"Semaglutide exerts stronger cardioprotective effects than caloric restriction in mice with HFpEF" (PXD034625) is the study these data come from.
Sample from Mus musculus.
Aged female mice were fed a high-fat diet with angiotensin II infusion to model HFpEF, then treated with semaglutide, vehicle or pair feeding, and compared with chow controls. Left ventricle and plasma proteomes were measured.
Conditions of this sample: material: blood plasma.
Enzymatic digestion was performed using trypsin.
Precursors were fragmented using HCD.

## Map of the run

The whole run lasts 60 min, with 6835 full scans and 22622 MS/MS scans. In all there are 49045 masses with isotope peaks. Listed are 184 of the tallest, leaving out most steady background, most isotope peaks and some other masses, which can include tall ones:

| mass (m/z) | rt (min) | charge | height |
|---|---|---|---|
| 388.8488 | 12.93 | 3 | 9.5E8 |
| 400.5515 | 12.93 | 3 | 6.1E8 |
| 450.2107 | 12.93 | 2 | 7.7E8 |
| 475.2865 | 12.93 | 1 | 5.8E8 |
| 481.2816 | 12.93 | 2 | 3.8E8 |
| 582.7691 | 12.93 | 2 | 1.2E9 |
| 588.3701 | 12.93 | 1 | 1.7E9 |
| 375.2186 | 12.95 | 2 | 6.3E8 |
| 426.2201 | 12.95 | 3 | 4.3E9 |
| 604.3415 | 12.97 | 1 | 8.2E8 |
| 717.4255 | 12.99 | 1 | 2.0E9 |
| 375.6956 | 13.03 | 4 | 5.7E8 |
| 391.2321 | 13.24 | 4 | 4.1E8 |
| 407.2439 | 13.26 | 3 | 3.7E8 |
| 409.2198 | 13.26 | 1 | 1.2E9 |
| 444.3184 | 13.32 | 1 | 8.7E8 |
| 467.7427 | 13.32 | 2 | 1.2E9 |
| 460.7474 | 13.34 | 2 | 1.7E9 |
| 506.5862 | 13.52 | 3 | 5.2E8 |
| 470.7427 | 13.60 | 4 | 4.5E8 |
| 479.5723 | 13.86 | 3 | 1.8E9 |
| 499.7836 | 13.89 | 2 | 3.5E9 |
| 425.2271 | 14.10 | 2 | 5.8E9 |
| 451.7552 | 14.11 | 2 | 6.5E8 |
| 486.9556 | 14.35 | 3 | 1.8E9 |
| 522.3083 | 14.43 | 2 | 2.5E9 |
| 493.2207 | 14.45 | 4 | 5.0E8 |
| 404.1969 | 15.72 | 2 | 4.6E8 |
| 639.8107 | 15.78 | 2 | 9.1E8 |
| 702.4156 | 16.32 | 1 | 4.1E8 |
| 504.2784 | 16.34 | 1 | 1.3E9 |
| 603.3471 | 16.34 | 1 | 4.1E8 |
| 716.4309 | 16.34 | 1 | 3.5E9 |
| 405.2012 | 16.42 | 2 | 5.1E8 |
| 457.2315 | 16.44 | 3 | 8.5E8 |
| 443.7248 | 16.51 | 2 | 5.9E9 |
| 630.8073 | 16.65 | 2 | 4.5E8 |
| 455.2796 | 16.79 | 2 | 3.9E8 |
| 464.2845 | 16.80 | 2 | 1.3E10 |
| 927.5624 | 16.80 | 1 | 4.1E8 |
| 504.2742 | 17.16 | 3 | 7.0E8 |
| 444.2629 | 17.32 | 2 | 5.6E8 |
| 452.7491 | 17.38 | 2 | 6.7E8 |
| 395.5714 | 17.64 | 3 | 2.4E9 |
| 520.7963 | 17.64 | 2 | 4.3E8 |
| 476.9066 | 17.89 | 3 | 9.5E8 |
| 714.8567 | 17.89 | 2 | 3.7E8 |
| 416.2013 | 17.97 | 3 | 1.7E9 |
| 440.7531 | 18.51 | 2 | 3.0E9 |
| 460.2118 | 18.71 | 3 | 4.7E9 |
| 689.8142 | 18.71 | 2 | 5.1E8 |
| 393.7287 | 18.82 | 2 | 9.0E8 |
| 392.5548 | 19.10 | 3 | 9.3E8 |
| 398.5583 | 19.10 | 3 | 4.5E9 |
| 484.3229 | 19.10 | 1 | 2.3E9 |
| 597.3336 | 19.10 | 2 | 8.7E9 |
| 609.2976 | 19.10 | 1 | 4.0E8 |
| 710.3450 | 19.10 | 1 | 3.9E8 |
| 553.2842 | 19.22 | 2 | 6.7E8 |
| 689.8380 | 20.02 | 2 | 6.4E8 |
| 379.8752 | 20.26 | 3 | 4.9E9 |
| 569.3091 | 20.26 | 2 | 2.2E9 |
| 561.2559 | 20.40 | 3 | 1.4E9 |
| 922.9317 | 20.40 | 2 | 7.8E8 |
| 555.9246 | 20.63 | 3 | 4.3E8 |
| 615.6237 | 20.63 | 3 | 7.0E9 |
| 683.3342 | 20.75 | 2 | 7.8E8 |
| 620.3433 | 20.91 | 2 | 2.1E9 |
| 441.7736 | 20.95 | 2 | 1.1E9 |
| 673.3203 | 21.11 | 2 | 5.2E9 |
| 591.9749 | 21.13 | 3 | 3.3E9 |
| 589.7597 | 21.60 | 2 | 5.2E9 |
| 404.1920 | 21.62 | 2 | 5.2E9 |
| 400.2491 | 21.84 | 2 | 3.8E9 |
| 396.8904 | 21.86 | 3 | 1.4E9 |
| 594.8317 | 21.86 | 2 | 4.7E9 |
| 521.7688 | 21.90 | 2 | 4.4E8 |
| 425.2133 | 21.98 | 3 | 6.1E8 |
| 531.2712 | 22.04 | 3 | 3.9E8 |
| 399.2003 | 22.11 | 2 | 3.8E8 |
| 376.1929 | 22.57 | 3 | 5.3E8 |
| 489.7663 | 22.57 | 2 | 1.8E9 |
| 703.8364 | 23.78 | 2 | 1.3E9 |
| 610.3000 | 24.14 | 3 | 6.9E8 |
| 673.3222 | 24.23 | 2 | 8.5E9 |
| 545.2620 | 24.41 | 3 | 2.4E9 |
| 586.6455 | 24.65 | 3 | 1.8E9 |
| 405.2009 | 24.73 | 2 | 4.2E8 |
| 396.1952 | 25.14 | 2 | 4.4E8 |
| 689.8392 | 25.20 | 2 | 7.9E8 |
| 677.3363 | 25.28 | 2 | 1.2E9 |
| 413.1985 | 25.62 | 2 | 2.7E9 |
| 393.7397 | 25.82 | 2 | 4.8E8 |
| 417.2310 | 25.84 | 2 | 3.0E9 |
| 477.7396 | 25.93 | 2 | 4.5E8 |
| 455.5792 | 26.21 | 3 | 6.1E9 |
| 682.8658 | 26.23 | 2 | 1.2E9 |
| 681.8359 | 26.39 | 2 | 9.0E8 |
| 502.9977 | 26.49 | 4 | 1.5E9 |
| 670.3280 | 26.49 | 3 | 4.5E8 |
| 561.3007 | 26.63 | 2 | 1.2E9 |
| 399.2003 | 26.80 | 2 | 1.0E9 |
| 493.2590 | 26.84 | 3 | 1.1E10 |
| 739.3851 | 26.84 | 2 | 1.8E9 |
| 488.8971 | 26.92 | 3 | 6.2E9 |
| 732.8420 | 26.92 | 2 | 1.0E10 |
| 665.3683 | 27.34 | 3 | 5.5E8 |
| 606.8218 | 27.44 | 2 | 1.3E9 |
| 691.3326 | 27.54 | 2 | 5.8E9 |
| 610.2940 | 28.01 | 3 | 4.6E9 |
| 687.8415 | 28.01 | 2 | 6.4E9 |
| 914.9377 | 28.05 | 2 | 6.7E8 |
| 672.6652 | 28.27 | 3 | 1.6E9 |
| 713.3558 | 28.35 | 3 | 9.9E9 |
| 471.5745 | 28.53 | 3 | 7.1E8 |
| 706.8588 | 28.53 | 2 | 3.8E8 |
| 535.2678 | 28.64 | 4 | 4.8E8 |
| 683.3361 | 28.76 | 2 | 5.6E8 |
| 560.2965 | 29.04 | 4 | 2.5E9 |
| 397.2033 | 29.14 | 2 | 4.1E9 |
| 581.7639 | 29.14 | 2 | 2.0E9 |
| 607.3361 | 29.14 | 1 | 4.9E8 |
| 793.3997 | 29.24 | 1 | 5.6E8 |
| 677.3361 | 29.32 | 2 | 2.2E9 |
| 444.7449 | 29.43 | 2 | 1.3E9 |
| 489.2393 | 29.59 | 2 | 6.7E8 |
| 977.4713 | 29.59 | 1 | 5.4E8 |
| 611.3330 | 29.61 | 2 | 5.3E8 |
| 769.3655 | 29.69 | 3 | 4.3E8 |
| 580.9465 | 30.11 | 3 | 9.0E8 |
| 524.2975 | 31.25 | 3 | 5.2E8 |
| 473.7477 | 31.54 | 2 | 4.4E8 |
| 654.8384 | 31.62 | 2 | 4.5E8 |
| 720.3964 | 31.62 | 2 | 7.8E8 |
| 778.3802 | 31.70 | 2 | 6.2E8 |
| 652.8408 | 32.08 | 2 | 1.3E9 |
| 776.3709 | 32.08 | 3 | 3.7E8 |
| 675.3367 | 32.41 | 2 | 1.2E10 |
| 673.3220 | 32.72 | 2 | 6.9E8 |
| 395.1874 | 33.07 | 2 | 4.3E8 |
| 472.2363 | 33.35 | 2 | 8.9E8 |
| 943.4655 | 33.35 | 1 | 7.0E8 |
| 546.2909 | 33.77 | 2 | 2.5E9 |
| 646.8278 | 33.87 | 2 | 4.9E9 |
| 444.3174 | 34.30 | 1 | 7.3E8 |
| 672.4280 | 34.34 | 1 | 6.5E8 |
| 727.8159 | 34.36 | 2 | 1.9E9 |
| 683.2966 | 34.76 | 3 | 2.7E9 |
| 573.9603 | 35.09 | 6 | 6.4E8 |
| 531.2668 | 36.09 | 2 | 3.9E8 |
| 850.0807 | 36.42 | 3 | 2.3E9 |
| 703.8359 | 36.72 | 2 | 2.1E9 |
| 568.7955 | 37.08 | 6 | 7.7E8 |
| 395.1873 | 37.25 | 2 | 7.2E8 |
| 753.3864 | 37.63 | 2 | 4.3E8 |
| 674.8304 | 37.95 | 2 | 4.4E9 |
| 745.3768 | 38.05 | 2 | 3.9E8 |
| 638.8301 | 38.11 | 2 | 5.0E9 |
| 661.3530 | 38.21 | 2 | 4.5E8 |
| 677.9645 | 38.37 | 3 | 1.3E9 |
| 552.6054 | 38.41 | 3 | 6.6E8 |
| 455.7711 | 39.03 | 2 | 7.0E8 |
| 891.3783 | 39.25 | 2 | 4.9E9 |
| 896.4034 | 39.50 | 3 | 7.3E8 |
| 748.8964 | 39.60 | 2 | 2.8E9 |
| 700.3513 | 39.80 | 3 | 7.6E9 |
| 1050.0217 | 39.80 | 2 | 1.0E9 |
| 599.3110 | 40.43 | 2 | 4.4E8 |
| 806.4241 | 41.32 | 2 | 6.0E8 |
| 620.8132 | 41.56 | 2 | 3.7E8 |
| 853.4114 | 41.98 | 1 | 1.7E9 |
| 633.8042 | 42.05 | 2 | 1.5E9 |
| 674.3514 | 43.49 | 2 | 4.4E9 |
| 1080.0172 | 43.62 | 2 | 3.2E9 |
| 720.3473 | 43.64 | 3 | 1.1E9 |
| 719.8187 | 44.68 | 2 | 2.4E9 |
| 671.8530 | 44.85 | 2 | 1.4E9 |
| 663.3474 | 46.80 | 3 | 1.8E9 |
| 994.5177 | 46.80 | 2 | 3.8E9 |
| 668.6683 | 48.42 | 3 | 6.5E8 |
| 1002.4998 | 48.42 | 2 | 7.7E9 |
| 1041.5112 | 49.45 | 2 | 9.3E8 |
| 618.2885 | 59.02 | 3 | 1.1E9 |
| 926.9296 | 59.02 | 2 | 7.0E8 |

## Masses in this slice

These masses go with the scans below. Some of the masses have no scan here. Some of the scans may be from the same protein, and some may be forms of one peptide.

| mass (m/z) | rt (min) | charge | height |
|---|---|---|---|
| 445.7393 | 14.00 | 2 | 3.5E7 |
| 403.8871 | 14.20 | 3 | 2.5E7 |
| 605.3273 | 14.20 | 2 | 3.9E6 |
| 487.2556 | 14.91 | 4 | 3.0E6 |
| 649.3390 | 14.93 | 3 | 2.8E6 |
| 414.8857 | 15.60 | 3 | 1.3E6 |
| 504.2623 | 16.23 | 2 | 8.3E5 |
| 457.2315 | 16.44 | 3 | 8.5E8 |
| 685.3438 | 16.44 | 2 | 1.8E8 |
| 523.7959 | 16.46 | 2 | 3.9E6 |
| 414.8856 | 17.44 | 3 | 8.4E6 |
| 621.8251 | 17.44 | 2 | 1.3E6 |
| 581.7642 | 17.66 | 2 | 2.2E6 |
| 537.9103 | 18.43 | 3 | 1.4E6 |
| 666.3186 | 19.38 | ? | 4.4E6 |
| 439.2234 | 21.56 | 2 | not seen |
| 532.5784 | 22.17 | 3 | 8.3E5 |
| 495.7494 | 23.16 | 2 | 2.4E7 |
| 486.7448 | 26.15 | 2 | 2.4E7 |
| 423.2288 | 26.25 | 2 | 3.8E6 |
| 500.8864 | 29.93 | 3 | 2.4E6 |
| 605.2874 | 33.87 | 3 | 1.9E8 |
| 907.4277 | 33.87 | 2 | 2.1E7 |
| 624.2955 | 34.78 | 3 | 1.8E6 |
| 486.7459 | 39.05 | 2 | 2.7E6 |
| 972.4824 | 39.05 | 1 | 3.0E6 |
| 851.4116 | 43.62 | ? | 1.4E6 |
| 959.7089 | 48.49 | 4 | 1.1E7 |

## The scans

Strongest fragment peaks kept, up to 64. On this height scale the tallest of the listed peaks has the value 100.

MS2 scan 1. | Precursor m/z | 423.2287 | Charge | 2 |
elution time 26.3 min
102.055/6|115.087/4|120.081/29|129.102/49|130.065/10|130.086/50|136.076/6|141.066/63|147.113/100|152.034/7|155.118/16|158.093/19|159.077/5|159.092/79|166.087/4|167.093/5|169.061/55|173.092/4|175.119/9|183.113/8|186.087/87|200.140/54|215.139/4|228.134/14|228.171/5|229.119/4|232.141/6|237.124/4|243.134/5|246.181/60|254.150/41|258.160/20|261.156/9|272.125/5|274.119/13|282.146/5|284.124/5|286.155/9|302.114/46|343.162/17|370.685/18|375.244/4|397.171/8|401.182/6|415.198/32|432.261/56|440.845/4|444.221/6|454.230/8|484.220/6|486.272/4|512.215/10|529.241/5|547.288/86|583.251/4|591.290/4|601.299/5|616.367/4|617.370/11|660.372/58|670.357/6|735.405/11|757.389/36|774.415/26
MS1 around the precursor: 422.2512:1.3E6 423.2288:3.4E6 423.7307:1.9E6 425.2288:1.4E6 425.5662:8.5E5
Peaks accounted for:
147.113	y1+ +K
246.181	y2+ +V
432.261	y3+ +W
547.288	y4+ +D
660.372	y5+ +I
774.415	y6+ +N
186.087	b2+ +AN
129.102	y1-H2O+
130.086	y1-NH3+
228.171	y2-H2O+
757.389	y6-NH3+
169.061	b2-NH3+
282.146	b3-NH3+
397.171	b4-NH3+
583.251	b5-NH3+
158.093	a2+
200.140	NI-CO internal
228.134	NI internal
229.119	ID internal
258.160	WV-CO internal
274.119	DW-CO internal
286.155	WV internal
302.114	DW internal
343.162	NID internal
401.182	DWV internal
415.198	IDW internal
529.241	NIDW internal
159.092	imm. W
Ranking: {"ANIDWVK": "firm, 99%"}
From: Aminopeptidase N (Anpep, P97449)

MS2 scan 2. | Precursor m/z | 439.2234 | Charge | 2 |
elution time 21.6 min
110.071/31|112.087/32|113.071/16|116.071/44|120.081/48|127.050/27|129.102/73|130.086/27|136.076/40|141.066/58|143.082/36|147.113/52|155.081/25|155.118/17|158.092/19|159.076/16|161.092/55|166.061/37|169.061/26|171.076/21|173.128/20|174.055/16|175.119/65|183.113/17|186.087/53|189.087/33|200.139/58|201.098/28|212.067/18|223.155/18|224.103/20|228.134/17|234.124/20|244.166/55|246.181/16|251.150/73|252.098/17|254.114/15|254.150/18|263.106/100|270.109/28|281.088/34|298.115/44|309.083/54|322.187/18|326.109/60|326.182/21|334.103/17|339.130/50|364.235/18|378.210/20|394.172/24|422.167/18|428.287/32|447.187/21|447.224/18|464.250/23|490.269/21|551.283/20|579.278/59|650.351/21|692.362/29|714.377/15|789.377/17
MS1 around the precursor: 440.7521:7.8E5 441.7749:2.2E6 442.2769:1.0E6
Against scan 1, this peptide measures about 31.99 Da heavier. The peaks in common include scan 1's b2+, y1+ and y2+. Moved by the same mass: scan 1's y3+ to 464.250, y4+ to 579.278, y5+ to 692.362.
Peaks accounted for:
147.113	y1+ +K
246.181	y2+ +V
464.250	y3+ +W(diox)
579.278	y4+ +D
692.362	y5+ +I
186.087	b2+ +AN
129.102	y1-H2O+
130.086	y1-NH3+
447.224	y3-NH3+
789.377	y6-NH3+
169.061	b2-NH3+
158.092	a2+
Ranking: {"ANIDW(diox)VK": "good, 90%"}
From: Aminopeptidase N (Anpep, P97449)

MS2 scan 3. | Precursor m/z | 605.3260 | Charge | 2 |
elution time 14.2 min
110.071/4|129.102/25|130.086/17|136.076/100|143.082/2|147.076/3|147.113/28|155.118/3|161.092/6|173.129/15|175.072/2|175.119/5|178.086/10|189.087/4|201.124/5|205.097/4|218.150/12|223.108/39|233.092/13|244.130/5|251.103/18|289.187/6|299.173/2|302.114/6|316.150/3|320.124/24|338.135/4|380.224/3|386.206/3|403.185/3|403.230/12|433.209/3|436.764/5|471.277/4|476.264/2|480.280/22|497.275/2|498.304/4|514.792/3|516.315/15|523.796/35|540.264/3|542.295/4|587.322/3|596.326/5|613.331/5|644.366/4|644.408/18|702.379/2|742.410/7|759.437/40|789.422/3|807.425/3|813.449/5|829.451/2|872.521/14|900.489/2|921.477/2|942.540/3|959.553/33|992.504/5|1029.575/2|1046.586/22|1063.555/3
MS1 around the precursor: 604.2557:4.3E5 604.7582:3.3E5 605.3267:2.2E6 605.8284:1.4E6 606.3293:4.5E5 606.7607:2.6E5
Peaks accounted for:
147.113	y1+ +K
218.150	y2+ +A
289.187	y3+ +A
403.230	y4+ +N
516.315	y5+ +L
644.408	y6+ +K
759.437	y7+ +D
380.224	y7++
872.521	y8+ +I
436.764	y8++
959.553	y9+ +S
480.280	y9++
1046.586	y10+ +S
523.796	y10++
251.103	b2+ +YS
338.135	b3+ +S
807.425	b7+
921.477	b8+ +N
992.504	b9+ +A
129.102	y1-H2O+
130.086	y1-NH3+
201.124	y2-NH3+
386.206	y4-NH3+
742.410	y7-NH3+
471.277	y9-H2O++
514.792	y10-H2O++
233.092	b2-H2O+
320.124	b3-H2O+
433.209	b4-H2O+
789.422	b7-H2O+
223.108	a2+
596.326	p-H2O++
143.082	AA internal
147.076	SS-CO internal
175.072	SS internal
244.130	DK internal
299.173	LNA internal
316.150	SID internal
403.185	SSID internal
136.076	imm. Y
Ranking: {"YSSIDKLNAAK": "firm, 99%"}
From: Hemopexin (Hpx, Q91X72)

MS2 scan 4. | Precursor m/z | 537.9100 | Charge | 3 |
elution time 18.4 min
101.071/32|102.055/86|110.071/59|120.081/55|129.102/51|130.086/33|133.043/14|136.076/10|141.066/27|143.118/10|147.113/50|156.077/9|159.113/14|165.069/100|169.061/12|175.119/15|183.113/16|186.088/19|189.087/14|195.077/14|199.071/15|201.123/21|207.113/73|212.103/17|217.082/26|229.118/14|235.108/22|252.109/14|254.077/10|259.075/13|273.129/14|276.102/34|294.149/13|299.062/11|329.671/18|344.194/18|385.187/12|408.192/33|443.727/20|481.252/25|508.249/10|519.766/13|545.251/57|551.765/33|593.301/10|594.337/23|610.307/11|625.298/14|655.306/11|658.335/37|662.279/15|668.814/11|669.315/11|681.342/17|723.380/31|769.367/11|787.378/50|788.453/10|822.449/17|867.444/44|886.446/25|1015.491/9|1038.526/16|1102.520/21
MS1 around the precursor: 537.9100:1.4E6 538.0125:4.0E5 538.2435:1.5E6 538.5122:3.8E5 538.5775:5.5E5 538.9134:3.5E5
Peaks accounted for:
147.113	y1+ +K
294.149	y2+ +M(ox)
408.192	y3+ +N
545.251	y4+ +H
273.129	y4++
658.335	y5+ +L
329.671	y5++
787.378	y6+ +E
886.446	y7+ +V
443.727	y7++
1015.491	y8+ +E
508.249	y8++
1102.520	y9+ +S
551.765	y9++
625.298	y10++ +F
668.814	y11++ +S
276.102	b2+ +M(ox)Q
129.102	y1-H2O+
130.086	y1-NH3+
344.194	y3-CH4SO+
481.252	y4-CH4SO+
594.337	y5-CH4SO+
723.380	y6-CH4SO+
769.367	y6-H2O+
385.187	y6-H2O++
822.449	y7-CH4SO+
1038.526	y9-CH4SO+
519.766	y9-CH4SO++
593.301	y10-CH4SO++
212.103	b2-CH4SO+
259.075	b2-NH3+
662.279	b6-CH4SO+
189.087	SE-CO internal
199.071	SE-H2O internal
201.123	EV-CO internal
207.113	SF-CO internal
217.082	SE internal
229.118	EV internal
235.108	SF internal
252.109	HN internal
101.071	imm. Q
102.055	imm. E
110.071	imm. H
120.081	imm. F
669.315	y11++ iso1
Ranking: {"M(ox)QSFSEVELHNM(ox)K": "firm, 99%"}
From: Dystroglycan 1 (Dag1, Q62165)

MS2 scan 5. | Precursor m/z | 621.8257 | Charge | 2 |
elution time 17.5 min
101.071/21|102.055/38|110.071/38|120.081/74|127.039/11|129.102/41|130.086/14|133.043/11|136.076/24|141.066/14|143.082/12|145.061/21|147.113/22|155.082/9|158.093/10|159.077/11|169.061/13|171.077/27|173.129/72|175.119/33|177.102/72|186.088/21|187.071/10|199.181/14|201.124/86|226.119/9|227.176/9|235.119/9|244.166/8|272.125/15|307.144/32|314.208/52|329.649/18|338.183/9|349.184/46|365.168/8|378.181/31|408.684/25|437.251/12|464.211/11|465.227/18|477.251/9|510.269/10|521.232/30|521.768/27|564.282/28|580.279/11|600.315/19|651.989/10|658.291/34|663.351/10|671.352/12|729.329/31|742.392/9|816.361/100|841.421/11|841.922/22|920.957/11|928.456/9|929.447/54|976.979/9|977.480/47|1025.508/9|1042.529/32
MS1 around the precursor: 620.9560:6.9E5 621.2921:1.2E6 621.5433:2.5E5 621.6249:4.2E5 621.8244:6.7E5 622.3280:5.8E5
Peaks accounted for:
175.119	y1+ +R
349.184	y3+ +SS
464.211	y4+ +N(deam)
521.232	y5+ +G
658.291	y6+ +H
329.649	y6++
729.329	y7+ +A
365.168	y7++
816.361	y8+ +S
408.684	y8++
929.447	y9+ +I
465.227	y9++
1042.529	y10+ +L
521.768	y10++
201.124	b2+ +SI
314.208	b3+ +L
158.093	y1-NH3+
1025.508	y10-NH3+
173.129	a2+
141.066	SA-H2O internal
159.077	SA internal
199.181	IL-CO internal
227.176	IL internal
110.071	imm. H
Ranking: {"SILISAHGN(deam)SSR": "firm, 99%"}
From: Bisphosphoglycerate mutase (Bpgm, P15327)

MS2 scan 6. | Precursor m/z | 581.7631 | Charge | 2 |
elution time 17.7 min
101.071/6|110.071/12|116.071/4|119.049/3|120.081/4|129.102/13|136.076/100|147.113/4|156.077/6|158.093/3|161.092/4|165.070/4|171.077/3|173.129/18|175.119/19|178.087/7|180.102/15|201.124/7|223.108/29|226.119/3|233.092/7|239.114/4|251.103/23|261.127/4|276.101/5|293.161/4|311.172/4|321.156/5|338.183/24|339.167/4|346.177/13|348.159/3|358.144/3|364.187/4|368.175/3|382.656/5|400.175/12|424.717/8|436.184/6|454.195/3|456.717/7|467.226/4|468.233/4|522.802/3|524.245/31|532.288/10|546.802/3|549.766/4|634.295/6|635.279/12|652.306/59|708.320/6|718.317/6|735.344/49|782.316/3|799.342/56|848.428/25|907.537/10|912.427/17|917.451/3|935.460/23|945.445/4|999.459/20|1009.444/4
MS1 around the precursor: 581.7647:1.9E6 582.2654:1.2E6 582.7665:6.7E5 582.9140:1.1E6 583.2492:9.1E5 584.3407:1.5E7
Peaks accounted for:
175.119	y1+ +R
338.183	y2+ +Y
467.226	y3+ +E
524.245	y4+ +G
652.306	y5+ +Q
799.342	y6+ +M(ox)
400.175	y6++
912.427	y7+ +I
456.717	y7++
999.459	y8+ +S
251.103	b2+ +YS
364.187	b3+ +I
158.093	y1-NH3+
321.156	y2-NH3+
634.295	y5-H2O+
635.279	y5-NH3+
735.344	y6-CH4SO+
782.316	y6-NH3+
368.175	y6-CH4SO++
848.428	y7-CH4SO+
424.717	y7-CH4SO++
935.460	y8-CH4SO+
233.092	b2-H2O+
346.177	b3-H2O+
223.108	a2+
549.766	p-CH4SO++
173.129	SI-CO internal
201.124	SI internal
261.127	IM(ox) internal
276.101	M(ox)Q internal
348.159	SIM(ox) internal
101.071	imm. Q
136.076	imm. Y
Ranking: {"YSIM(ox)QGEYR": "firm, 99%"}
From: Cadherin-5 (Cdh5, P55284)

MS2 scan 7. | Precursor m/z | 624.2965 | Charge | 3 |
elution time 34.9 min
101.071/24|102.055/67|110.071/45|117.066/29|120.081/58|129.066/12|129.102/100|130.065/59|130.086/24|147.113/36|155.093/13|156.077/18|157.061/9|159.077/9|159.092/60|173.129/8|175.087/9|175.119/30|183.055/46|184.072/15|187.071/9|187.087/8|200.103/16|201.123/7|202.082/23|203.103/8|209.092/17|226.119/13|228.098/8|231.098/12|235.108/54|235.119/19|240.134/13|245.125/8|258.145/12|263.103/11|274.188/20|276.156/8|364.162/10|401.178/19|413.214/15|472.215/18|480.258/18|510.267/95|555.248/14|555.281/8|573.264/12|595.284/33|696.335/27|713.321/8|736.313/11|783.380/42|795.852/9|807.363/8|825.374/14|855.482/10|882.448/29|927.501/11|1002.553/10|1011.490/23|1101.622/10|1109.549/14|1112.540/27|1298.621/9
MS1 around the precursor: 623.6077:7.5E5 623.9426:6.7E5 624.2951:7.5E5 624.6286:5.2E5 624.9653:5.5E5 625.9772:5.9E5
Peaks accounted for:
147.113	y1+ +K
276.156	y2+ +E
413.214	y3+ +H
510.267	y4+ +P
783.380	y6+ +SW
882.448	y7+ +V
1011.490	y8+ +E
1112.540	y9+ +T
1298.621	y10+ +W
202.082	b2+ +(cam)-SG
401.178	b4+ +AQ
472.215	b5+ +A
573.264	b6+ +T
129.102	y1-H2O+
130.086	y1-NH3+
258.145	y2-H2O+
184.072	b2-H2O+
555.248	b6-H2O+
117.066	a1+
245.125	a3+
129.066	GA internal
200.103	AQ internal
203.103	TE-CO internal
231.098	TE internal
235.119	PH internal
364.162	PHE internal
101.071	imm. Q
102.055	imm. E
110.071	imm. H
159.092	imm. W
Ranking: {"(cam)-SGAQATWTEVSWPHEK": "fair, 75%"}
From: Hemopexin (Hpx, Q91X72), if the peptide is right

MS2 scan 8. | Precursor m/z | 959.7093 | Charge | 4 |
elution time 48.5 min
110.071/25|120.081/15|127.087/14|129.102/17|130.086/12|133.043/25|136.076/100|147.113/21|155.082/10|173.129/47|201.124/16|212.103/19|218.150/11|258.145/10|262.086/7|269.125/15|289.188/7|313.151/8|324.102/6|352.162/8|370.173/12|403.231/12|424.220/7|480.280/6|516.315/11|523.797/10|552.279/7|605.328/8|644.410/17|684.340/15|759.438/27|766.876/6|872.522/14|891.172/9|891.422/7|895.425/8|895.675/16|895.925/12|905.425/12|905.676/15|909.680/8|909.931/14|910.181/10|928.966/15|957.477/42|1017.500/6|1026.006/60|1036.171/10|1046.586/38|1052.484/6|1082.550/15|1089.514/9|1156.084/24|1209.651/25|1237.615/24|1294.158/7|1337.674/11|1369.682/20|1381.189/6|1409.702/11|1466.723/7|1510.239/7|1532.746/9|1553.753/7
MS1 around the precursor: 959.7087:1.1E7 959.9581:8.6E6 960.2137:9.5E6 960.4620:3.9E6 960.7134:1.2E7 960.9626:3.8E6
Compared with scan 3, the neutral mass is about 2626.17 Da heavier. Shared peaks include that scan's y4+, y5+, y6+, y7+, y8+, y9++, y10+ and y10++.
Peaks accounted for:
147.113	y1+ +K
218.150	y2+ +A
289.188	y3+ +A
403.231	y4+ +N
516.315	y5+ +L
644.410	y6+ +K
759.438	y7+ +D
872.522	y8+ +I
480.280	y9++ +S
1046.586	y10+ +S
523.797	y10++
1209.651	y11+ +Y
605.328	y11++
1369.682	y12+ +C(cam)
1532.746	y13+ +Y
766.876	y13++
928.966	y16++ +PNL
957.477	y17++ +G
1026.006	y18++ +H
684.340	y18+++
1082.550	y19++ +I
1156.084	y20++ +F
1237.615	y21++ +Y
1294.158	y22++ +L
1337.674	y23++ +S
1381.189	y24++ +S
1409.702	y25++ +G
1466.723	y26++ +N
1510.239	y27++ +S
1553.753	y28++ +S
1036.171	y28+++
1089.514	y29+++ +C(cam)
895.425	y32++++ +PNT
909.680	y33++++ +G
201.124	b2+ +SL
258.145	b3+ +G
129.102	y1-H2O+
130.086	y1-NH3+
1017.500	y18-NH3++
552.279	b6-H2O+
173.129	a2+
127.087	GP-CO internal
155.082	GP internal
212.103	PN internal
262.086	TC(cam) internal
269.125	GPN internal
313.151	PNT internal
324.102	YC(cam) internal
370.173	GPNT internal
424.220	LYF internal
110.071	imm. H
120.081	imm. F
133.043	imm. C(cam)
136.076	imm. Y
895.675	y32++++ iso1
895.925	y32++++ iso2
909.931	y33++++ iso1
910.181	y33++++ iso2
Ranking: {"SLGPNTC(cam)SSNGSSLYFIHGPNLYC(cam)YSSIDKLNAAK": "firm, 99%"}
From: Hemopexin (Hpx, Q91X72)

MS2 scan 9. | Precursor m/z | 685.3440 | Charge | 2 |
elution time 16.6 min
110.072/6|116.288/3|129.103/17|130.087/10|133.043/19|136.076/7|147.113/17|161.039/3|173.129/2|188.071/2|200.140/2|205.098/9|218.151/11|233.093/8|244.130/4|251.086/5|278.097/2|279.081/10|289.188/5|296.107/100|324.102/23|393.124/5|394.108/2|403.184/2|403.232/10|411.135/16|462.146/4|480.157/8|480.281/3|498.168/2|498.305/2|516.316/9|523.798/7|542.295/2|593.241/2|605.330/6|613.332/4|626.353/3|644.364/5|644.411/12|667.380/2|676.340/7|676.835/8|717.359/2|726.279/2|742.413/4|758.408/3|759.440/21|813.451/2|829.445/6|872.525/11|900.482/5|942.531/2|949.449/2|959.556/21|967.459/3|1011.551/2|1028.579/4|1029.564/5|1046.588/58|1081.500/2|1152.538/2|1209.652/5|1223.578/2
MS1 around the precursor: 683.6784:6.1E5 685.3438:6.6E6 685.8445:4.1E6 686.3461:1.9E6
Relative to scan 3, this peptide measures about 160.04 Da heavier. The peaks in common include scan 3's y5+, y6+, y7+, y8+, y9+, y9++, y10+ and y10++. Moved by the same mass: scan 3's b2+ to 411.135 (b3+ here), b3+ to 498.168 (b4+ here), b7+ to 967.459 (b8+ here), b8+ to 1081.500 (b9+ here), b9+ to 1152.538 (b10+ here).
Peaks accounted for:
147.113	y1+ +K
218.151	y2+ +A
289.188	y3+ +A
403.232	y4+ +N
516.316	y5+ +L
644.411	y6+ +K
759.440	y7+ +D
872.525	y8+ +I
959.556	y9+ +S
480.281	y9++
1046.588	y10+ +S
523.798	y10++
1209.652	y11+ +Y
605.330	y11++
324.102	b2+ +C(cam)Y
411.135	b3+ +S
498.168	b4+ +S
726.279	b6+ +ID
967.459	b8+ +KL
1081.500	b9+ +N
1152.538	b10+ +A
1223.578	b11+ +A
129.103	y1-H2O+
130.087	y1-NH3+
200.140	y2-H2O+
742.413	y7-NH3+
942.531	y9-NH3+
1028.579	y10-H2O+
1029.564	y10-NH3+
393.124	b3-H2O+
480.157	b4-H2O+
593.241	b5-H2O+
949.449	b8-H2O+
133.043	a1+
296.107	a2+
676.340	p-H2O++
676.835	p-NH3++
244.130	DK internal
403.184	SSID internal
136.076	imm. Y
Ranking: {"C(cam)YSSIDKLNAAK": "firm, 99%"}
From: Hemopexin (Hpx, Q91X72)

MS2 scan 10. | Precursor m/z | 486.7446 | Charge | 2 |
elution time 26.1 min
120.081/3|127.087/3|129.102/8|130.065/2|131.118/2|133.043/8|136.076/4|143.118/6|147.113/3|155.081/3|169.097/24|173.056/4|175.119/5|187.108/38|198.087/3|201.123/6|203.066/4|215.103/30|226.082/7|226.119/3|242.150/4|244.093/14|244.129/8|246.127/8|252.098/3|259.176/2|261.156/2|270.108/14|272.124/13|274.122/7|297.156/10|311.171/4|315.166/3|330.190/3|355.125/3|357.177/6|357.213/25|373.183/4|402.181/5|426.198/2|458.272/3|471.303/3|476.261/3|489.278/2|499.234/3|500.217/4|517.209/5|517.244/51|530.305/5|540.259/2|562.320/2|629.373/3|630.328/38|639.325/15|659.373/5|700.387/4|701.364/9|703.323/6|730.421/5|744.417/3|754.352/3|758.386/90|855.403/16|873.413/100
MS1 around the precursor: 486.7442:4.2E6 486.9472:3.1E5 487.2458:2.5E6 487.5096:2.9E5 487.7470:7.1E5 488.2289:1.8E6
Peaks accounted for:
147.113	y1+ +K
244.129	y2+ +D(-h2o)
357.213	y3+ +L
517.244	y4+ +C(cam)
630.328	y5+ +L
701.364	y6+ +A
758.386	y7+ +G
873.413	y8+ +D
215.103	b2+ +VD
272.124	b3+ +G
129.102	y1-H2O+
226.119	y2-H2O+
499.234	y4-H2O+
500.217	y4-NH3+
855.403	y8-H2O+
187.108	a2+
173.056	DG internal
242.150	GAL internal
244.093	DGA internal
246.127	LC(cam)-CO internal
274.122	LC(cam) internal
357.177	DGAL internal
402.181	GALC(cam) internal
133.043	imm. C(cam)
Ranking: {"VDGALC(cam)LD(-h2o)K": "good, 90%"}
From: Hemopexin (Hpx, Q91X72)

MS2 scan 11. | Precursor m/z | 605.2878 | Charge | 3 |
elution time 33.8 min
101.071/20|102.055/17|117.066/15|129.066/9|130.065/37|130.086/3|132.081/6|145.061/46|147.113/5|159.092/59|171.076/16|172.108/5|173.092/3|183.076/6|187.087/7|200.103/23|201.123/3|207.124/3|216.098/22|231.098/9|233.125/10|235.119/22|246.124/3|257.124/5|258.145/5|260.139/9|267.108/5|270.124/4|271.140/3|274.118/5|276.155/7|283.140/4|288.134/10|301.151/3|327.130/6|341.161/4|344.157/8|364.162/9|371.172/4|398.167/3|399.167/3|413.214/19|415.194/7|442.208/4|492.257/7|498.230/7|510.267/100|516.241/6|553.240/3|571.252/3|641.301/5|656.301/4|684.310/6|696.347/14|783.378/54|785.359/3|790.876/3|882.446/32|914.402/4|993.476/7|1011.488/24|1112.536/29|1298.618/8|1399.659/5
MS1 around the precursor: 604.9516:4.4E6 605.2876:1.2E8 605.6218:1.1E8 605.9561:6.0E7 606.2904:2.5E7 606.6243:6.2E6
Peaks accounted for:
147.113	y1+ +K
276.155	y2+ +E
413.214	y3+ +H
510.267	y4+ +P
696.347	y5+ +W
783.378	y6+ +S
882.446	y7+ +V
1011.488	y8+ +E
1112.536	y9+ +T
1298.618	y10+ +W
1399.659	y11+ +T
145.061	b2+ +SG
216.098	b3+ +A
344.157	b4+ +Q
415.194	b5+ +A
516.241	b6+ +T
130.086	y1-NH3+
258.145	y2-H2O+
492.257	y4-H2O+
993.476	y8-H2O+
641.301	y10-NH3++
790.876	y13-H2O++
327.130	b4-NH3+
398.167	b5-NH3+
498.230	b6-H2O+
684.310	b7-H2O+
785.359	b8-H2O+
914.402	b9-H2O+
117.066	a2+
129.066	GA internal
172.108	AQ-CO internal
173.092	AT internal
200.103	AQ internal
207.124	PH-CO internal
231.098	TE internal
235.119	PH internal
246.124	SW-CO internal
257.124	GAQ internal
260.139	TW-CO internal
267.108	HE internal
270.124	TW-H2O internal
271.140	AQA internal
274.118	SW internal
283.140	QAT-H2O internal
288.134	TW internal
301.151	QAT internal
364.162	PHE internal
371.172	SWP internal
101.071	imm. Q
102.055	imm. E
159.092	imm. W
Ranking: {"SGAQATWTEVSWPHEK": "firm, 99%"}
From: Hemopexin (Hpx, Q91X72)

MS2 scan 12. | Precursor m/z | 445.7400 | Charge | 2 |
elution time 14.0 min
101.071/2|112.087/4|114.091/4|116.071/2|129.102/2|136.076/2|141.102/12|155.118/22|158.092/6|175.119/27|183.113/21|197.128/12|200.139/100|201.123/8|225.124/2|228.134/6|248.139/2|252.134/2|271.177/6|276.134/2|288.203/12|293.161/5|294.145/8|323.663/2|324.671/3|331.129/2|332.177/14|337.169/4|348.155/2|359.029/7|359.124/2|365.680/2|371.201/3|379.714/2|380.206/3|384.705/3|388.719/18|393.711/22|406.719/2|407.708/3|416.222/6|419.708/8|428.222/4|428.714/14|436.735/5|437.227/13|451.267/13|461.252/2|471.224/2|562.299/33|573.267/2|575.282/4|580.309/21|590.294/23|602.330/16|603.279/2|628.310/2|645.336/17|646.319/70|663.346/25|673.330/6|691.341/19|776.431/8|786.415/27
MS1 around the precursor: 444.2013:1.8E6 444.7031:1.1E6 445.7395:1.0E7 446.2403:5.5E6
Peaks accounted for:
175.119	y1+ +R
288.203	y2+ +I
451.267	y3+ +Y
663.346	y5+ +PD
332.177	y5++
228.134	b2+ +LN
603.279	b5+ +PDY
158.092	y1-NH3+
271.177	y2-NH3+
645.336	y5-H2O+
646.319	y5-NH3+
323.663	y5-NH3++
200.139	a2+
575.282	a5+
436.735	p-H2O++
437.227	p-NH3++
112.087	imm. R-NH3
136.076	imm. Y
Ranking: {"LNPDYIR": "good, 85%"}
From: Aminopeptidase N (Anpep, P97449)

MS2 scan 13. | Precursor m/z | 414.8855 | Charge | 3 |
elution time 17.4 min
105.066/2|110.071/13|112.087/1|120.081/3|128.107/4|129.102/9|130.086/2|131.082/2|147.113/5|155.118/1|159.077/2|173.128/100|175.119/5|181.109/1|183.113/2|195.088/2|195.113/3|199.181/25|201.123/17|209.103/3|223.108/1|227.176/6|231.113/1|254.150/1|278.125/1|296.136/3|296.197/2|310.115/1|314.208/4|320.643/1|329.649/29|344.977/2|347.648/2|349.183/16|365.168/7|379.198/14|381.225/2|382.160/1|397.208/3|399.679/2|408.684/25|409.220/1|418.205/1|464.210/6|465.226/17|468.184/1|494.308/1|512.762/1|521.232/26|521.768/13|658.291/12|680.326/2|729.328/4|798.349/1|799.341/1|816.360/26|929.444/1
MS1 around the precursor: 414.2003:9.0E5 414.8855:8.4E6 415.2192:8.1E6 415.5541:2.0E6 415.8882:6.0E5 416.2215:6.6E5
The same neutral mass as scan 5, in a different charge state and at about the same time. Recurring here: scan 5's y6++, y7+, y7++, y8+, y8++, y9+, y9++ and y10++.
Peaks accounted for:
175.119	y1+ +R
349.183	y3+ +SS
464.210	y4+ +N(deam)
521.232	y5+ +G
658.291	y6+ +H
329.649	y6++
729.328	y7+ +A
365.168	y7++
816.360	y8+ +S
408.684	y8++
929.444	y9+ +I
465.226	y9++
521.768	y10++ +L
201.123	b2+ +SI
314.208	b3+ +L
320.643	y6-H2O++
798.349	y8-H2O+
799.341	y8-NH3+
399.679	y8-H2O++
512.762	y10-H2O++
183.113	b2-H2O+
296.197	b3-H2O+
173.128	a2+
131.082	SA-CO internal
159.077	SA internal
181.109	AH-CO internal
195.088	HG internal
199.181	IL-CO internal
209.103	AH internal
227.176	IL internal
278.125	SAH-H2O internal
296.136	SAH internal
310.115	HGN(deam) internal
409.220	ISAH internal
110.071	imm. H
112.087	imm. R-NH3
Ranking: {"SILISAHGN(deam)SSR": "firm, 99%"}
From: Bisphosphoglycerate mutase (Bpgm, P15327)

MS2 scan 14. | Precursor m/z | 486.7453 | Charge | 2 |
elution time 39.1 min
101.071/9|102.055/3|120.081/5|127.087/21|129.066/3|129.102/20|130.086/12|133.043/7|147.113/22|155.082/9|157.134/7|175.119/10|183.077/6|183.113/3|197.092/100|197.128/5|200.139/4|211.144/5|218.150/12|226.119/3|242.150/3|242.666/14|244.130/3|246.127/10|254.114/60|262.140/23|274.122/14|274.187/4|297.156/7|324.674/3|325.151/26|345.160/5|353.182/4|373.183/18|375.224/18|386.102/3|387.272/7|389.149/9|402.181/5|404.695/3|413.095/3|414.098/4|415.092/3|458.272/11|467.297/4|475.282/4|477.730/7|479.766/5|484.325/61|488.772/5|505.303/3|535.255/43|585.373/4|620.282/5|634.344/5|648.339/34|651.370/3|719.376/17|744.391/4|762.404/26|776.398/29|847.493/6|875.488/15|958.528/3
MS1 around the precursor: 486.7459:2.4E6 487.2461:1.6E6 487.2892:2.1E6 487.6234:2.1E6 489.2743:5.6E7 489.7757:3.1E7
Peaks accounted for:
147.113	y1+ +K
262.140	y2+ +D
375.224	y3+ +L
535.255	y4+ +C(cam)
648.339	y5+ +L
324.674	y5++
719.376	y6+ +A
776.398	y7+ +G
197.092	b2+ +VD(-h2o)
254.114	b3+ +G
325.151	b4+ +A
129.102	y1-H2O+
130.086	y1-NH3+
244.130	y2-H2O+
226.119	a3+
297.156	a4+
101.071	GA-CO internal
129.066	GA internal
242.150	GAL internal
246.127	LC(cam)-CO internal
274.122	LC(cam) internal
345.160	ALC(cam) internal
389.149	C(cam)LD internal
402.181	GALC(cam) internal
133.043	imm. C(cam)
Ranking: {"VD(-h2o)GALC(cam)LDK": "good, 90%"}
From: Hemopexin (Hpx, Q91X72)

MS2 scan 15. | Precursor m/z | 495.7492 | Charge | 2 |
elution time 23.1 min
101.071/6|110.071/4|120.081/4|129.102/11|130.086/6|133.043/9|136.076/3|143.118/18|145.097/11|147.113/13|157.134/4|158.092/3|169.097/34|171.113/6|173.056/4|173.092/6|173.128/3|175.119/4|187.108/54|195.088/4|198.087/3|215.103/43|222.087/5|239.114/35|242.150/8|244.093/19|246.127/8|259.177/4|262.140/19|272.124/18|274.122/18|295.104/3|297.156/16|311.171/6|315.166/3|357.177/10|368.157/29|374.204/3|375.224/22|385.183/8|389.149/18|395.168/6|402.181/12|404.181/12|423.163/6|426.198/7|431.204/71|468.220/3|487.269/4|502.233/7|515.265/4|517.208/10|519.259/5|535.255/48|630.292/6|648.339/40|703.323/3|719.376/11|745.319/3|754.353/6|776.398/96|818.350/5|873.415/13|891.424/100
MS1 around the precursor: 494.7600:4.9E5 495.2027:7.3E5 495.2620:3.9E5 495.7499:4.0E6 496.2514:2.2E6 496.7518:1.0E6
Relative to scan 14, the neutral mass is about 18.01 Da heavier. Recurring here: scan 14's y1+, y2+, y3+, y4+, y5+, y6+ and y7+. Shifted by that mass: scan 14's b2+ to 215.103, b3+ to 272.124.
Peaks accounted for:
147.113	y1+ +K
262.140	y2+ +D
375.224	y3+ +L
535.255	y4+ +C(cam)
648.339	y5+ +L
719.376	y6+ +A
776.398	y7+ +G
891.424	y8+ +D
215.103	b2+ +VD
272.124	b3+ +G
129.102	y1-H2O+
130.086	y1-NH3+
873.415	y8-H2O+
187.108	a2+
173.056	DG internal
242.150	GAL internal
244.093	DGA internal
246.127	LC(cam)-CO internal
274.122	LC(cam) internal
357.177	DGAL internal
389.149	C(cam)LD internal
402.181	GALC(cam) internal
502.233	LC(cam)LD internal
133.043	imm. C(cam)
Ranking: {"VDGALC(cam)LDK": "firm, 99%"}
From: Hemopexin (Hpx, Q91X72)

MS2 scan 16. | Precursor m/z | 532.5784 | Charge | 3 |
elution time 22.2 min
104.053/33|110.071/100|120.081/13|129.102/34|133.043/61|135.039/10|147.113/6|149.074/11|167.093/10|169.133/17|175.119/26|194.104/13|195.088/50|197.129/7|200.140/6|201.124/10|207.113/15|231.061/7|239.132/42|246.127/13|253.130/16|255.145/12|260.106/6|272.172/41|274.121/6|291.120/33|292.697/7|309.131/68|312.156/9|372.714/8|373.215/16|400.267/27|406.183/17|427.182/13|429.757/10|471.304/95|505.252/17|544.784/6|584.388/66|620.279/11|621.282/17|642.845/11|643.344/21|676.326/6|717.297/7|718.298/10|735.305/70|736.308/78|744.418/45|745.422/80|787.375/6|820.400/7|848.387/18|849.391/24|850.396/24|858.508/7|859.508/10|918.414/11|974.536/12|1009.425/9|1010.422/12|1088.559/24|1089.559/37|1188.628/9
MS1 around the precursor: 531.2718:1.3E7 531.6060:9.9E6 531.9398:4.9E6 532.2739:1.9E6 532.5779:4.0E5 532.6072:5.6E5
Relative to scan 4, this peptide measures about 15.99 Da lighter. The peaks in common include scan 4's y1+ and y6+. Moved by the same mass: that scan's b2+ to 260.106.
Peaks accounted for:
147.113	y1+ +K
787.375	y6+
260.106	b2+ +MQ
129.102	y1-H2O+
104.053	imm. M
110.071	imm. H
120.081	imm. F
Ranking: {"MQSFSEVELHNM(ox)K": "good, 90%"}
From: Dystroglycan 1 (Dag1, Q62165)

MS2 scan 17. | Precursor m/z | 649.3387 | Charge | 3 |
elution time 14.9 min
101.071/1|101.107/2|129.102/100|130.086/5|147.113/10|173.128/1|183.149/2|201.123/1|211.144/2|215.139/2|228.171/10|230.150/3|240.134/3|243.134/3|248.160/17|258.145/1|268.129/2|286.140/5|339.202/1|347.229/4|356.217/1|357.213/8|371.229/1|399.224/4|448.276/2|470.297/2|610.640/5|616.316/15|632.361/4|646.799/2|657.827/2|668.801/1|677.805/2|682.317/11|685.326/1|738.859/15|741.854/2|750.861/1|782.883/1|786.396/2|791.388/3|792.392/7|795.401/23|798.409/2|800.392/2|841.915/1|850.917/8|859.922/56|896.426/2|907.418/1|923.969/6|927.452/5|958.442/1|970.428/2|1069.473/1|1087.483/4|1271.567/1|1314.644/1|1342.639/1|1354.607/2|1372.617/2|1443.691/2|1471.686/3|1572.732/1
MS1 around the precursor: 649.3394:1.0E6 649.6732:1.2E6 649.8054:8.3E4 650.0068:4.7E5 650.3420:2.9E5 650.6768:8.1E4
Peaks accounted for:
147.113	y1+ +K
248.160	y2+ +T
347.229	y3+ +V
448.276	y4+ +T
632.361	y6+ +PS
792.392	y7+ +C(cam)
907.418	y8+ +D
646.799	y11++ +NRD
682.317	y12++ +A
738.859	y13++ +L
795.401	y14++ +L
859.922	y15++ +E
923.969	y16++ +K
616.316	y16+++
228.171	b2+ +VK
357.213	b3+ +E
470.297	b4+ +L
1314.644	b11+
657.827	b11++
800.392	b14++ +PST
129.102	y1-H2O+
130.086	y1-NH3+
230.150	y2-H2O+
786.396	y14-H2O++
850.917	y15-H2O++
211.144	b2-NH3+
339.202	b3-H2O+
791.388	b14-H2O++
173.128	TV-CO internal
201.123	TV internal
215.139	EL-CO internal
240.134	KE-H2O internal
243.134	EL internal
258.145	KE internal
268.129	PST-H2O internal
286.140	PST internal
356.217	ELL internal
371.229	KEL internal
101.107	imm. K
Ranking: {"VKELLANRDDC(cam)PSTVTK": "firm, 99%"}
From: Resistin-like gamma (Retnlg, Q8K426)

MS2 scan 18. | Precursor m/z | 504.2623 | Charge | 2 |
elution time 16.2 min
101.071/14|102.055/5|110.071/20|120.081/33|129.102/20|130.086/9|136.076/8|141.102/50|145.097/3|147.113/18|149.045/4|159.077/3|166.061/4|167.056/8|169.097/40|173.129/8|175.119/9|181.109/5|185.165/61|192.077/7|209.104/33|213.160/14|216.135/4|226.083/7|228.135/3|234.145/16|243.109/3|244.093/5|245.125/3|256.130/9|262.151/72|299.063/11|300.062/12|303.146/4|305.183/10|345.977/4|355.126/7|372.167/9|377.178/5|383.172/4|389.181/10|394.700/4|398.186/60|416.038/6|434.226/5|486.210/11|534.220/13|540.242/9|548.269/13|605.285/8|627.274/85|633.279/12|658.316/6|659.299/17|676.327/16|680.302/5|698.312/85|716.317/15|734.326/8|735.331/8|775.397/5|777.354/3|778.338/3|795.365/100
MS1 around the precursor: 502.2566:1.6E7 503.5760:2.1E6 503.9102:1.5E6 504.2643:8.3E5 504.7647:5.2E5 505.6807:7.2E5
Peaks accounted for:
175.119	y1+ +R
262.151	y2+ +S
377.178	y3+ +D
540.242	y4+ +Y
627.274	y5+ +S
698.312	y6+ +A
795.365	y7+ +P
398.186	y7++
213.160	b2+ +LV
245.125	y2-NH3+
680.302	y6-H2O+
777.354	y7-H2O+
778.338	y7-NH3+
389.181	y7-H2O++
185.165	a2+
141.102	PA-CO internal
159.077	AS internal
169.097	PA internal
256.130	PAS internal
534.220	PASYD internal
136.076	imm. Y
Ranking: {"LVPASYDSR": "firm, 99%"}
From: Platelet-derived growth factor receptor alpha (Pdgfra, P26618)
Probable co-eluting peptide: AHYGGFTVQNEASK, 3+, precursor 503.58. Ions: y1+ 147.113, b2+ 209.104, y2+ 234.145, y3+ 305.183, b3+ 372.167, y4+ 434.226, b5+ 486.210, y5+ 548.269, b6+ 633.279, y6+ 676.327, b7+ 734.326, y7+ 775.397

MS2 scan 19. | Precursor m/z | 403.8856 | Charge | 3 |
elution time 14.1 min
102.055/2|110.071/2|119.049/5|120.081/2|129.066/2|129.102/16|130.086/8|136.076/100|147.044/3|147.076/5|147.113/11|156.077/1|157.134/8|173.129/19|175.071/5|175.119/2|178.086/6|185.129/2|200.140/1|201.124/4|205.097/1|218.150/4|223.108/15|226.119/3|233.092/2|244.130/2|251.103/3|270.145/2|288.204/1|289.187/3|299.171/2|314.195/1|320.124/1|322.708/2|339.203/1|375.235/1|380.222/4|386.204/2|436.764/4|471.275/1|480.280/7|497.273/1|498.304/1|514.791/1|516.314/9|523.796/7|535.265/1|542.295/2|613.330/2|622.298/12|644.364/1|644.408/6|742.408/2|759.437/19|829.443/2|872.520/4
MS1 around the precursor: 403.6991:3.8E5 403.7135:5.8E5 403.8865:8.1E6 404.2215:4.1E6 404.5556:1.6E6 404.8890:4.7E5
The same neutral mass as scan 3, at another charge and at about the same time. The peaks in common include that scan's y5+, y6+, y7+, y7++, y8+, y8++, y9++ and y10++.
Peaks accounted for:
147.113	y1+ +K
218.150	y2+ +A
289.187	y3+ +A
516.314	y5+ +LN
644.408	y6+ +K
322.708	y6++
759.437	y7+ +D
380.222	y7++
872.520	y8+ +I
436.764	y8++
480.280	y9++ +S
523.796	y10++ +S
251.103	b2+ +YS
129.102	y1-H2O+
130.086	y1-NH3+
200.140	y2-H2O+
201.124	y2-NH3+
386.204	y4-NH3+
314.195	y6-NH3++
742.408	y7-NH3+
471.275	y9-H2O++
514.791	y10-H2O++
233.092	b2-H2O+
320.124	b3-H2O+
223.108	a2+
147.076	SS-CO internal
175.071	SS internal
244.130	DK internal
299.171	LNA internal
136.076	imm. Y
Ranking: {"YSSIDKLNAAK": "firm, 99%"}
From: Hemopexin (Hpx, Q91X72)

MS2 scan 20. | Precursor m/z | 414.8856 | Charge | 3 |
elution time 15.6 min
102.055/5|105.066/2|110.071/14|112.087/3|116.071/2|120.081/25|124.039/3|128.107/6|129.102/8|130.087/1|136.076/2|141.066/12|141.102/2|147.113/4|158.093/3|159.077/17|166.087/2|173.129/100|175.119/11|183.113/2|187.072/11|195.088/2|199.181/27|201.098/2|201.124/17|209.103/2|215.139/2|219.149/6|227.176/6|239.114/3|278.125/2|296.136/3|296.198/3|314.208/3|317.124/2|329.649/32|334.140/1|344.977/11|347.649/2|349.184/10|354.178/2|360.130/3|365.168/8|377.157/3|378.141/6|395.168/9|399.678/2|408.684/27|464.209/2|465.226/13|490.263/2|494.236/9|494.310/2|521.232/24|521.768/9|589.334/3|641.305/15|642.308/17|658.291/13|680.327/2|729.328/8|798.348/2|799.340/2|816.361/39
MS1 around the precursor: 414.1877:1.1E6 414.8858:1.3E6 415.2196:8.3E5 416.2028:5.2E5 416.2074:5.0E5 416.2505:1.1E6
The same precursor as scan 13, but 2 min earlier. The peaks in common include that scan's y6+, y6++, y7+, y7++, y8+, y8++, y9++ and y10++.
Peaks accounted for:
175.119	y1+ +R
349.184	y3+ +SS
464.209	y4+ +N(deam)
521.232	y5+ +G
658.291	y6+ +H
329.649	y6++
729.328	y7+ +A
365.168	y7++
816.361	y8+ +S
408.684	y8++
465.226	y9++ +I
521.768	y10++ +L
201.124	b2+ +SI
314.208	b3+ +L
158.093	y1-NH3+
798.348	y8-H2O+
799.340	y8-NH3+
399.678	y8-H2O++
183.113	b2-H2O+
296.198	b3-H2O+
173.129	a2+
141.066	SA-H2O internal
159.077	SA internal
195.088	HG internal
199.181	IL-CO internal
209.103	AH internal
227.176	IL internal
278.125	SAH-H2O internal
296.136	SAH internal
110.071	imm. H
112.087	imm. R-NH3
Ranking: {"SILISAHGN(deam)SSR": "firm, 99%"}
From: Bisphosphoglycerate mutase (Bpgm, P15327)

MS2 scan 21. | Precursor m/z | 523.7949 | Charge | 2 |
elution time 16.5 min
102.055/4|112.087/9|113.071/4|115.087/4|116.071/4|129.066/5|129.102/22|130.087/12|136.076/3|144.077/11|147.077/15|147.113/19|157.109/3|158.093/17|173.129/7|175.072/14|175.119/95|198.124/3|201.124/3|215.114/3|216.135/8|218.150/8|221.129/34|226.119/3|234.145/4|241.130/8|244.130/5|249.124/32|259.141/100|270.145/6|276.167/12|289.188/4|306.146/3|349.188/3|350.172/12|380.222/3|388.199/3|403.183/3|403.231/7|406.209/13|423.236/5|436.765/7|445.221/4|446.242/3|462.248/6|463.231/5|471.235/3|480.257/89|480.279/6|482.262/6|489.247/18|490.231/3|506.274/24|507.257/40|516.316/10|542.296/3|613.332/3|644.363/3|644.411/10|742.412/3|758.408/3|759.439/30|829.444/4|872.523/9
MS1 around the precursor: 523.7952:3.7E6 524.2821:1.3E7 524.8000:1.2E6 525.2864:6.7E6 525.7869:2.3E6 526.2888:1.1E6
Compared with scan 19, this peptide measures about 163.06 Da lighter. The peaks in common include scan 19's y3+, y5+, y6+, y7+, y7++, y8+, y8++ and y9++.
Peaks accounted for:
147.113	y1+ +K
218.150	y2+ +A
289.188	y3+ +A
403.231	y4+ +N
516.316	y5+ +L
644.411	y6+ +K
759.439	y7+ +D
380.222	y7++
872.523	y8+ +I
436.765	y8++
480.279	y9++ +S
175.072	b2+ +SS
403.183	b4+ +ID
644.363	b6+ +KL
758.408	b7+ +N
829.444	b8+ +A
129.102	y1-H2O+
130.087	y1-NH3+
201.124	y2-NH3+
742.412	y7-NH3+
270.145	b3-H2O+
147.077	a2+
Ranking: {"SSIDKLNAAK": "firm, 99%"}
From: Hemopexin (Hpx, Q91X72)

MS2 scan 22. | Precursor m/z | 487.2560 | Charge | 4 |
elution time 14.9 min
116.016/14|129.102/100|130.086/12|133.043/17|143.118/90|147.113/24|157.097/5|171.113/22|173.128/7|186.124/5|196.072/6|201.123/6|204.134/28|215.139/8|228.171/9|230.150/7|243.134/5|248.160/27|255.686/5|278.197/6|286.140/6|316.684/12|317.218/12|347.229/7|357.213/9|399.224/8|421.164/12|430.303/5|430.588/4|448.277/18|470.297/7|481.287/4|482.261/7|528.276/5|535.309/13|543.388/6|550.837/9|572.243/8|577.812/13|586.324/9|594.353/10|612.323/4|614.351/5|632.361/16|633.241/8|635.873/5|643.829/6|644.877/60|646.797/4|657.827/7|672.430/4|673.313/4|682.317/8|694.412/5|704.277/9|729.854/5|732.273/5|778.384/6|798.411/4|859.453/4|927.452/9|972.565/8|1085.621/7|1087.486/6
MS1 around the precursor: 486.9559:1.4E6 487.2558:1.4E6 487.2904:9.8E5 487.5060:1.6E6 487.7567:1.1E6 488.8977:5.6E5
The same neutral mass as scan 17, in a different charge state and at about the same time. Recurring here: scan 17's b11++, y1+, y2+, y3+, y4+, y6+, y11++ and y12++.
Peaks accounted for:
147.113	y1+ +K
248.160	y2+ +T
347.229	y3+ +V
448.277	y4+ +T
535.309	y5+ +S
632.361	y6+ +P
316.684	y6++
646.797	y11++
682.317	y12++ +A
228.171	b2+ +VK
357.213	b3+ +E
470.297	b4+ +L
577.812	b10++
657.827	b11++ +C(cam)
129.102	y1-H2O+
130.086	y1-NH3+
230.150	y2-H2O+
614.351	y6-H2O+
673.313	y12-H2O++
729.854	y13-H2O++
286.140	PST internal
133.043	imm. C(cam)
Ranking: {"VKELLANRDDC(cam)PSTVTK": "firm, 99%"}
From: Resistin-like gamma (Retnlg, Q8K426)

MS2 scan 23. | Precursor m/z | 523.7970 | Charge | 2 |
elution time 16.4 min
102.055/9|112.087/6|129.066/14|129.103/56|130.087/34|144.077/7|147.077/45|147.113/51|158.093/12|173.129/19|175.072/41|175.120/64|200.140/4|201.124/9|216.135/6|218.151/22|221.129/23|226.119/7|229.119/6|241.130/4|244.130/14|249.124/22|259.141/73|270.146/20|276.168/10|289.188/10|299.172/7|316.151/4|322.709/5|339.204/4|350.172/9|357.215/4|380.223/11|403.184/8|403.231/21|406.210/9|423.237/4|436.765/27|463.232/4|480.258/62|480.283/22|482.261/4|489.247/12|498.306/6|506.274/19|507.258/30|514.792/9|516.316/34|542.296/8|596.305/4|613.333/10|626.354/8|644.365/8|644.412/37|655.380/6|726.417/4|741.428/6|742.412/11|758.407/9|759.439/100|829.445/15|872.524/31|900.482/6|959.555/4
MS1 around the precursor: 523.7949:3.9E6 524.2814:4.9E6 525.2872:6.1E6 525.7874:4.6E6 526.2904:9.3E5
The same precursor as scan 21 and at about the same time. The peaks in common include scan 21's y4+, y5+, y6+, y7+, y7++, y8+, y8++ and y9++.
Peaks accounted for:
147.113	y1+ +K
218.151	y2+ +A
289.188	y3+ +A
403.231	y4+ +N
516.316	y5+ +L
644.412	y6+ +K
322.709	y6++
759.439	y7+ +D
380.223	y7++
872.524	y8+ +I
436.765	y8++
959.555	y9+ +S
480.283	y9++
175.072	b2+ +SS
403.184	b4+ +ID
644.365	b6+ +KL
758.407	b7+ +N
829.445	b8+ +A
900.482	b9+ +A
129.103	y1-H2O+
130.087	y1-NH3+
200.140	y2-H2O+
201.124	y2-NH3+
741.428	y7-H2O+
742.412	y7-NH3+
270.146	b3-H2O+
626.354	b6-H2O+
147.077	a2+
514.792	p-H2O++
216.135	DK-CO internal
229.119	ID internal
244.130	DK internal
299.172	LNA internal
316.151	SID internal
357.215	IDK internal
Ranking: {"SSIDKLNAAK": "firm, 99%"}
From: Hemopexin (Hpx, Q91X72)

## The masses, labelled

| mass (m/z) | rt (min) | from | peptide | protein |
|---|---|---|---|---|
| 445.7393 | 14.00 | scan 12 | LNPDYIR | Anpep |
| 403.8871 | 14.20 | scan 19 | YSSIDKLNAAK | Hpx |
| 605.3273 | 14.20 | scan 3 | YSSIDKLNAAK | Hpx |
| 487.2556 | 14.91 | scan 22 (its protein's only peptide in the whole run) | VKELLANRDDC(cam)PSTVTK | Retnlg (rests on one peptide) |
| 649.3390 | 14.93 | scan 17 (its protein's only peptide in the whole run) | VKELLANRDDC(cam)PSTVTK | Retnlg (rests on one peptide) |
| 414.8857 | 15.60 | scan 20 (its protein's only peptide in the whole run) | SILISAHGN(deam)SSR | Bpgm (rests on one peptide) |
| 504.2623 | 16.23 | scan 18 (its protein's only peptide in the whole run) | LVPASYDSR | Pdgfra (rests on one peptide) |
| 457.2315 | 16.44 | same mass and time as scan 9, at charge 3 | C(cam)YSSIDKLNAAK | Hpx |
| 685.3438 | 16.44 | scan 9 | C(cam)YSSIDKLNAAK | Hpx |
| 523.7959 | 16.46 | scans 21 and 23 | SSIDKLNAAK | Hpx |
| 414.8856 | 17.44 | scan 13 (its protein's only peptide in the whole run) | SILISAHGN(deam)SSR | Bpgm (rests on one peptide) |
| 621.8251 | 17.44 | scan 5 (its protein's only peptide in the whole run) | SILISAHGN(deam)SSR | Bpgm (rests on one peptide) |
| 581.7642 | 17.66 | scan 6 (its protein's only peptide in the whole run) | YSIM(ox)QGEYR | Cdh5 (rests on one peptide) |
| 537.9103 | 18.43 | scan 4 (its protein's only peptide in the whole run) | M(ox)QSFSEVELHNM(ox)K | Dag1 (rests on one peptide) |
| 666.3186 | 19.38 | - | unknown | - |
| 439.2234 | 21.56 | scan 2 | ANIDW(diox)VK | Anpep |
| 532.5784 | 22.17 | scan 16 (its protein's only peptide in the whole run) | MQSFSEVELHNM(ox)K | Dag1 (rests on one peptide) |
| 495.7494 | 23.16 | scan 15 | VDGALC(cam)LDK | Hpx |
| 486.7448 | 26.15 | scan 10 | VDGALC(cam)LD(-h2o)K | Hpx |
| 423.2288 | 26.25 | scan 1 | ANIDWVK | Anpep |
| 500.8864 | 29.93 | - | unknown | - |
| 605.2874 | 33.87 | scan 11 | SGAQATWTEVSWPHEK | Hpx |
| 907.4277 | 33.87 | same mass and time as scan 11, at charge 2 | SGAQATWTEVSWPHEK | Hpx |
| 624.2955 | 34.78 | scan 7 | (cam)-SGAQATWTEVSWPHEK (uncertain) | Hpx, if the peptide is right |
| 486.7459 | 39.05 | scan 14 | VD(-h2o)GALC(cam)LDK | Hpx |
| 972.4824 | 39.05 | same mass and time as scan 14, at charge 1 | VD(-h2o)GALC(cam)LDK | Hpx |
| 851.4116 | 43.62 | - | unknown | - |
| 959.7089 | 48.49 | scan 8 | SLGPNTC(cam)SSNGSSLYFIHGPNLYC(cam)YSSIDKLNAAK | Hpx |

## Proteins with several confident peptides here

- Scans 1, 2 and 12: 2 peptides of Aminopeptidase N (Anpep, P97449). These scans cover residues 848-854 and 945-951 of its 966 residues.
- Scans 3, 8, 9, 10, 11, 14, 15, 19, 21 and 23: 6 peptides of Hemopexin (Hpx, Q91X72). These scans cover residues 385-444 of its 460 residues. Scan 7 may belong here too.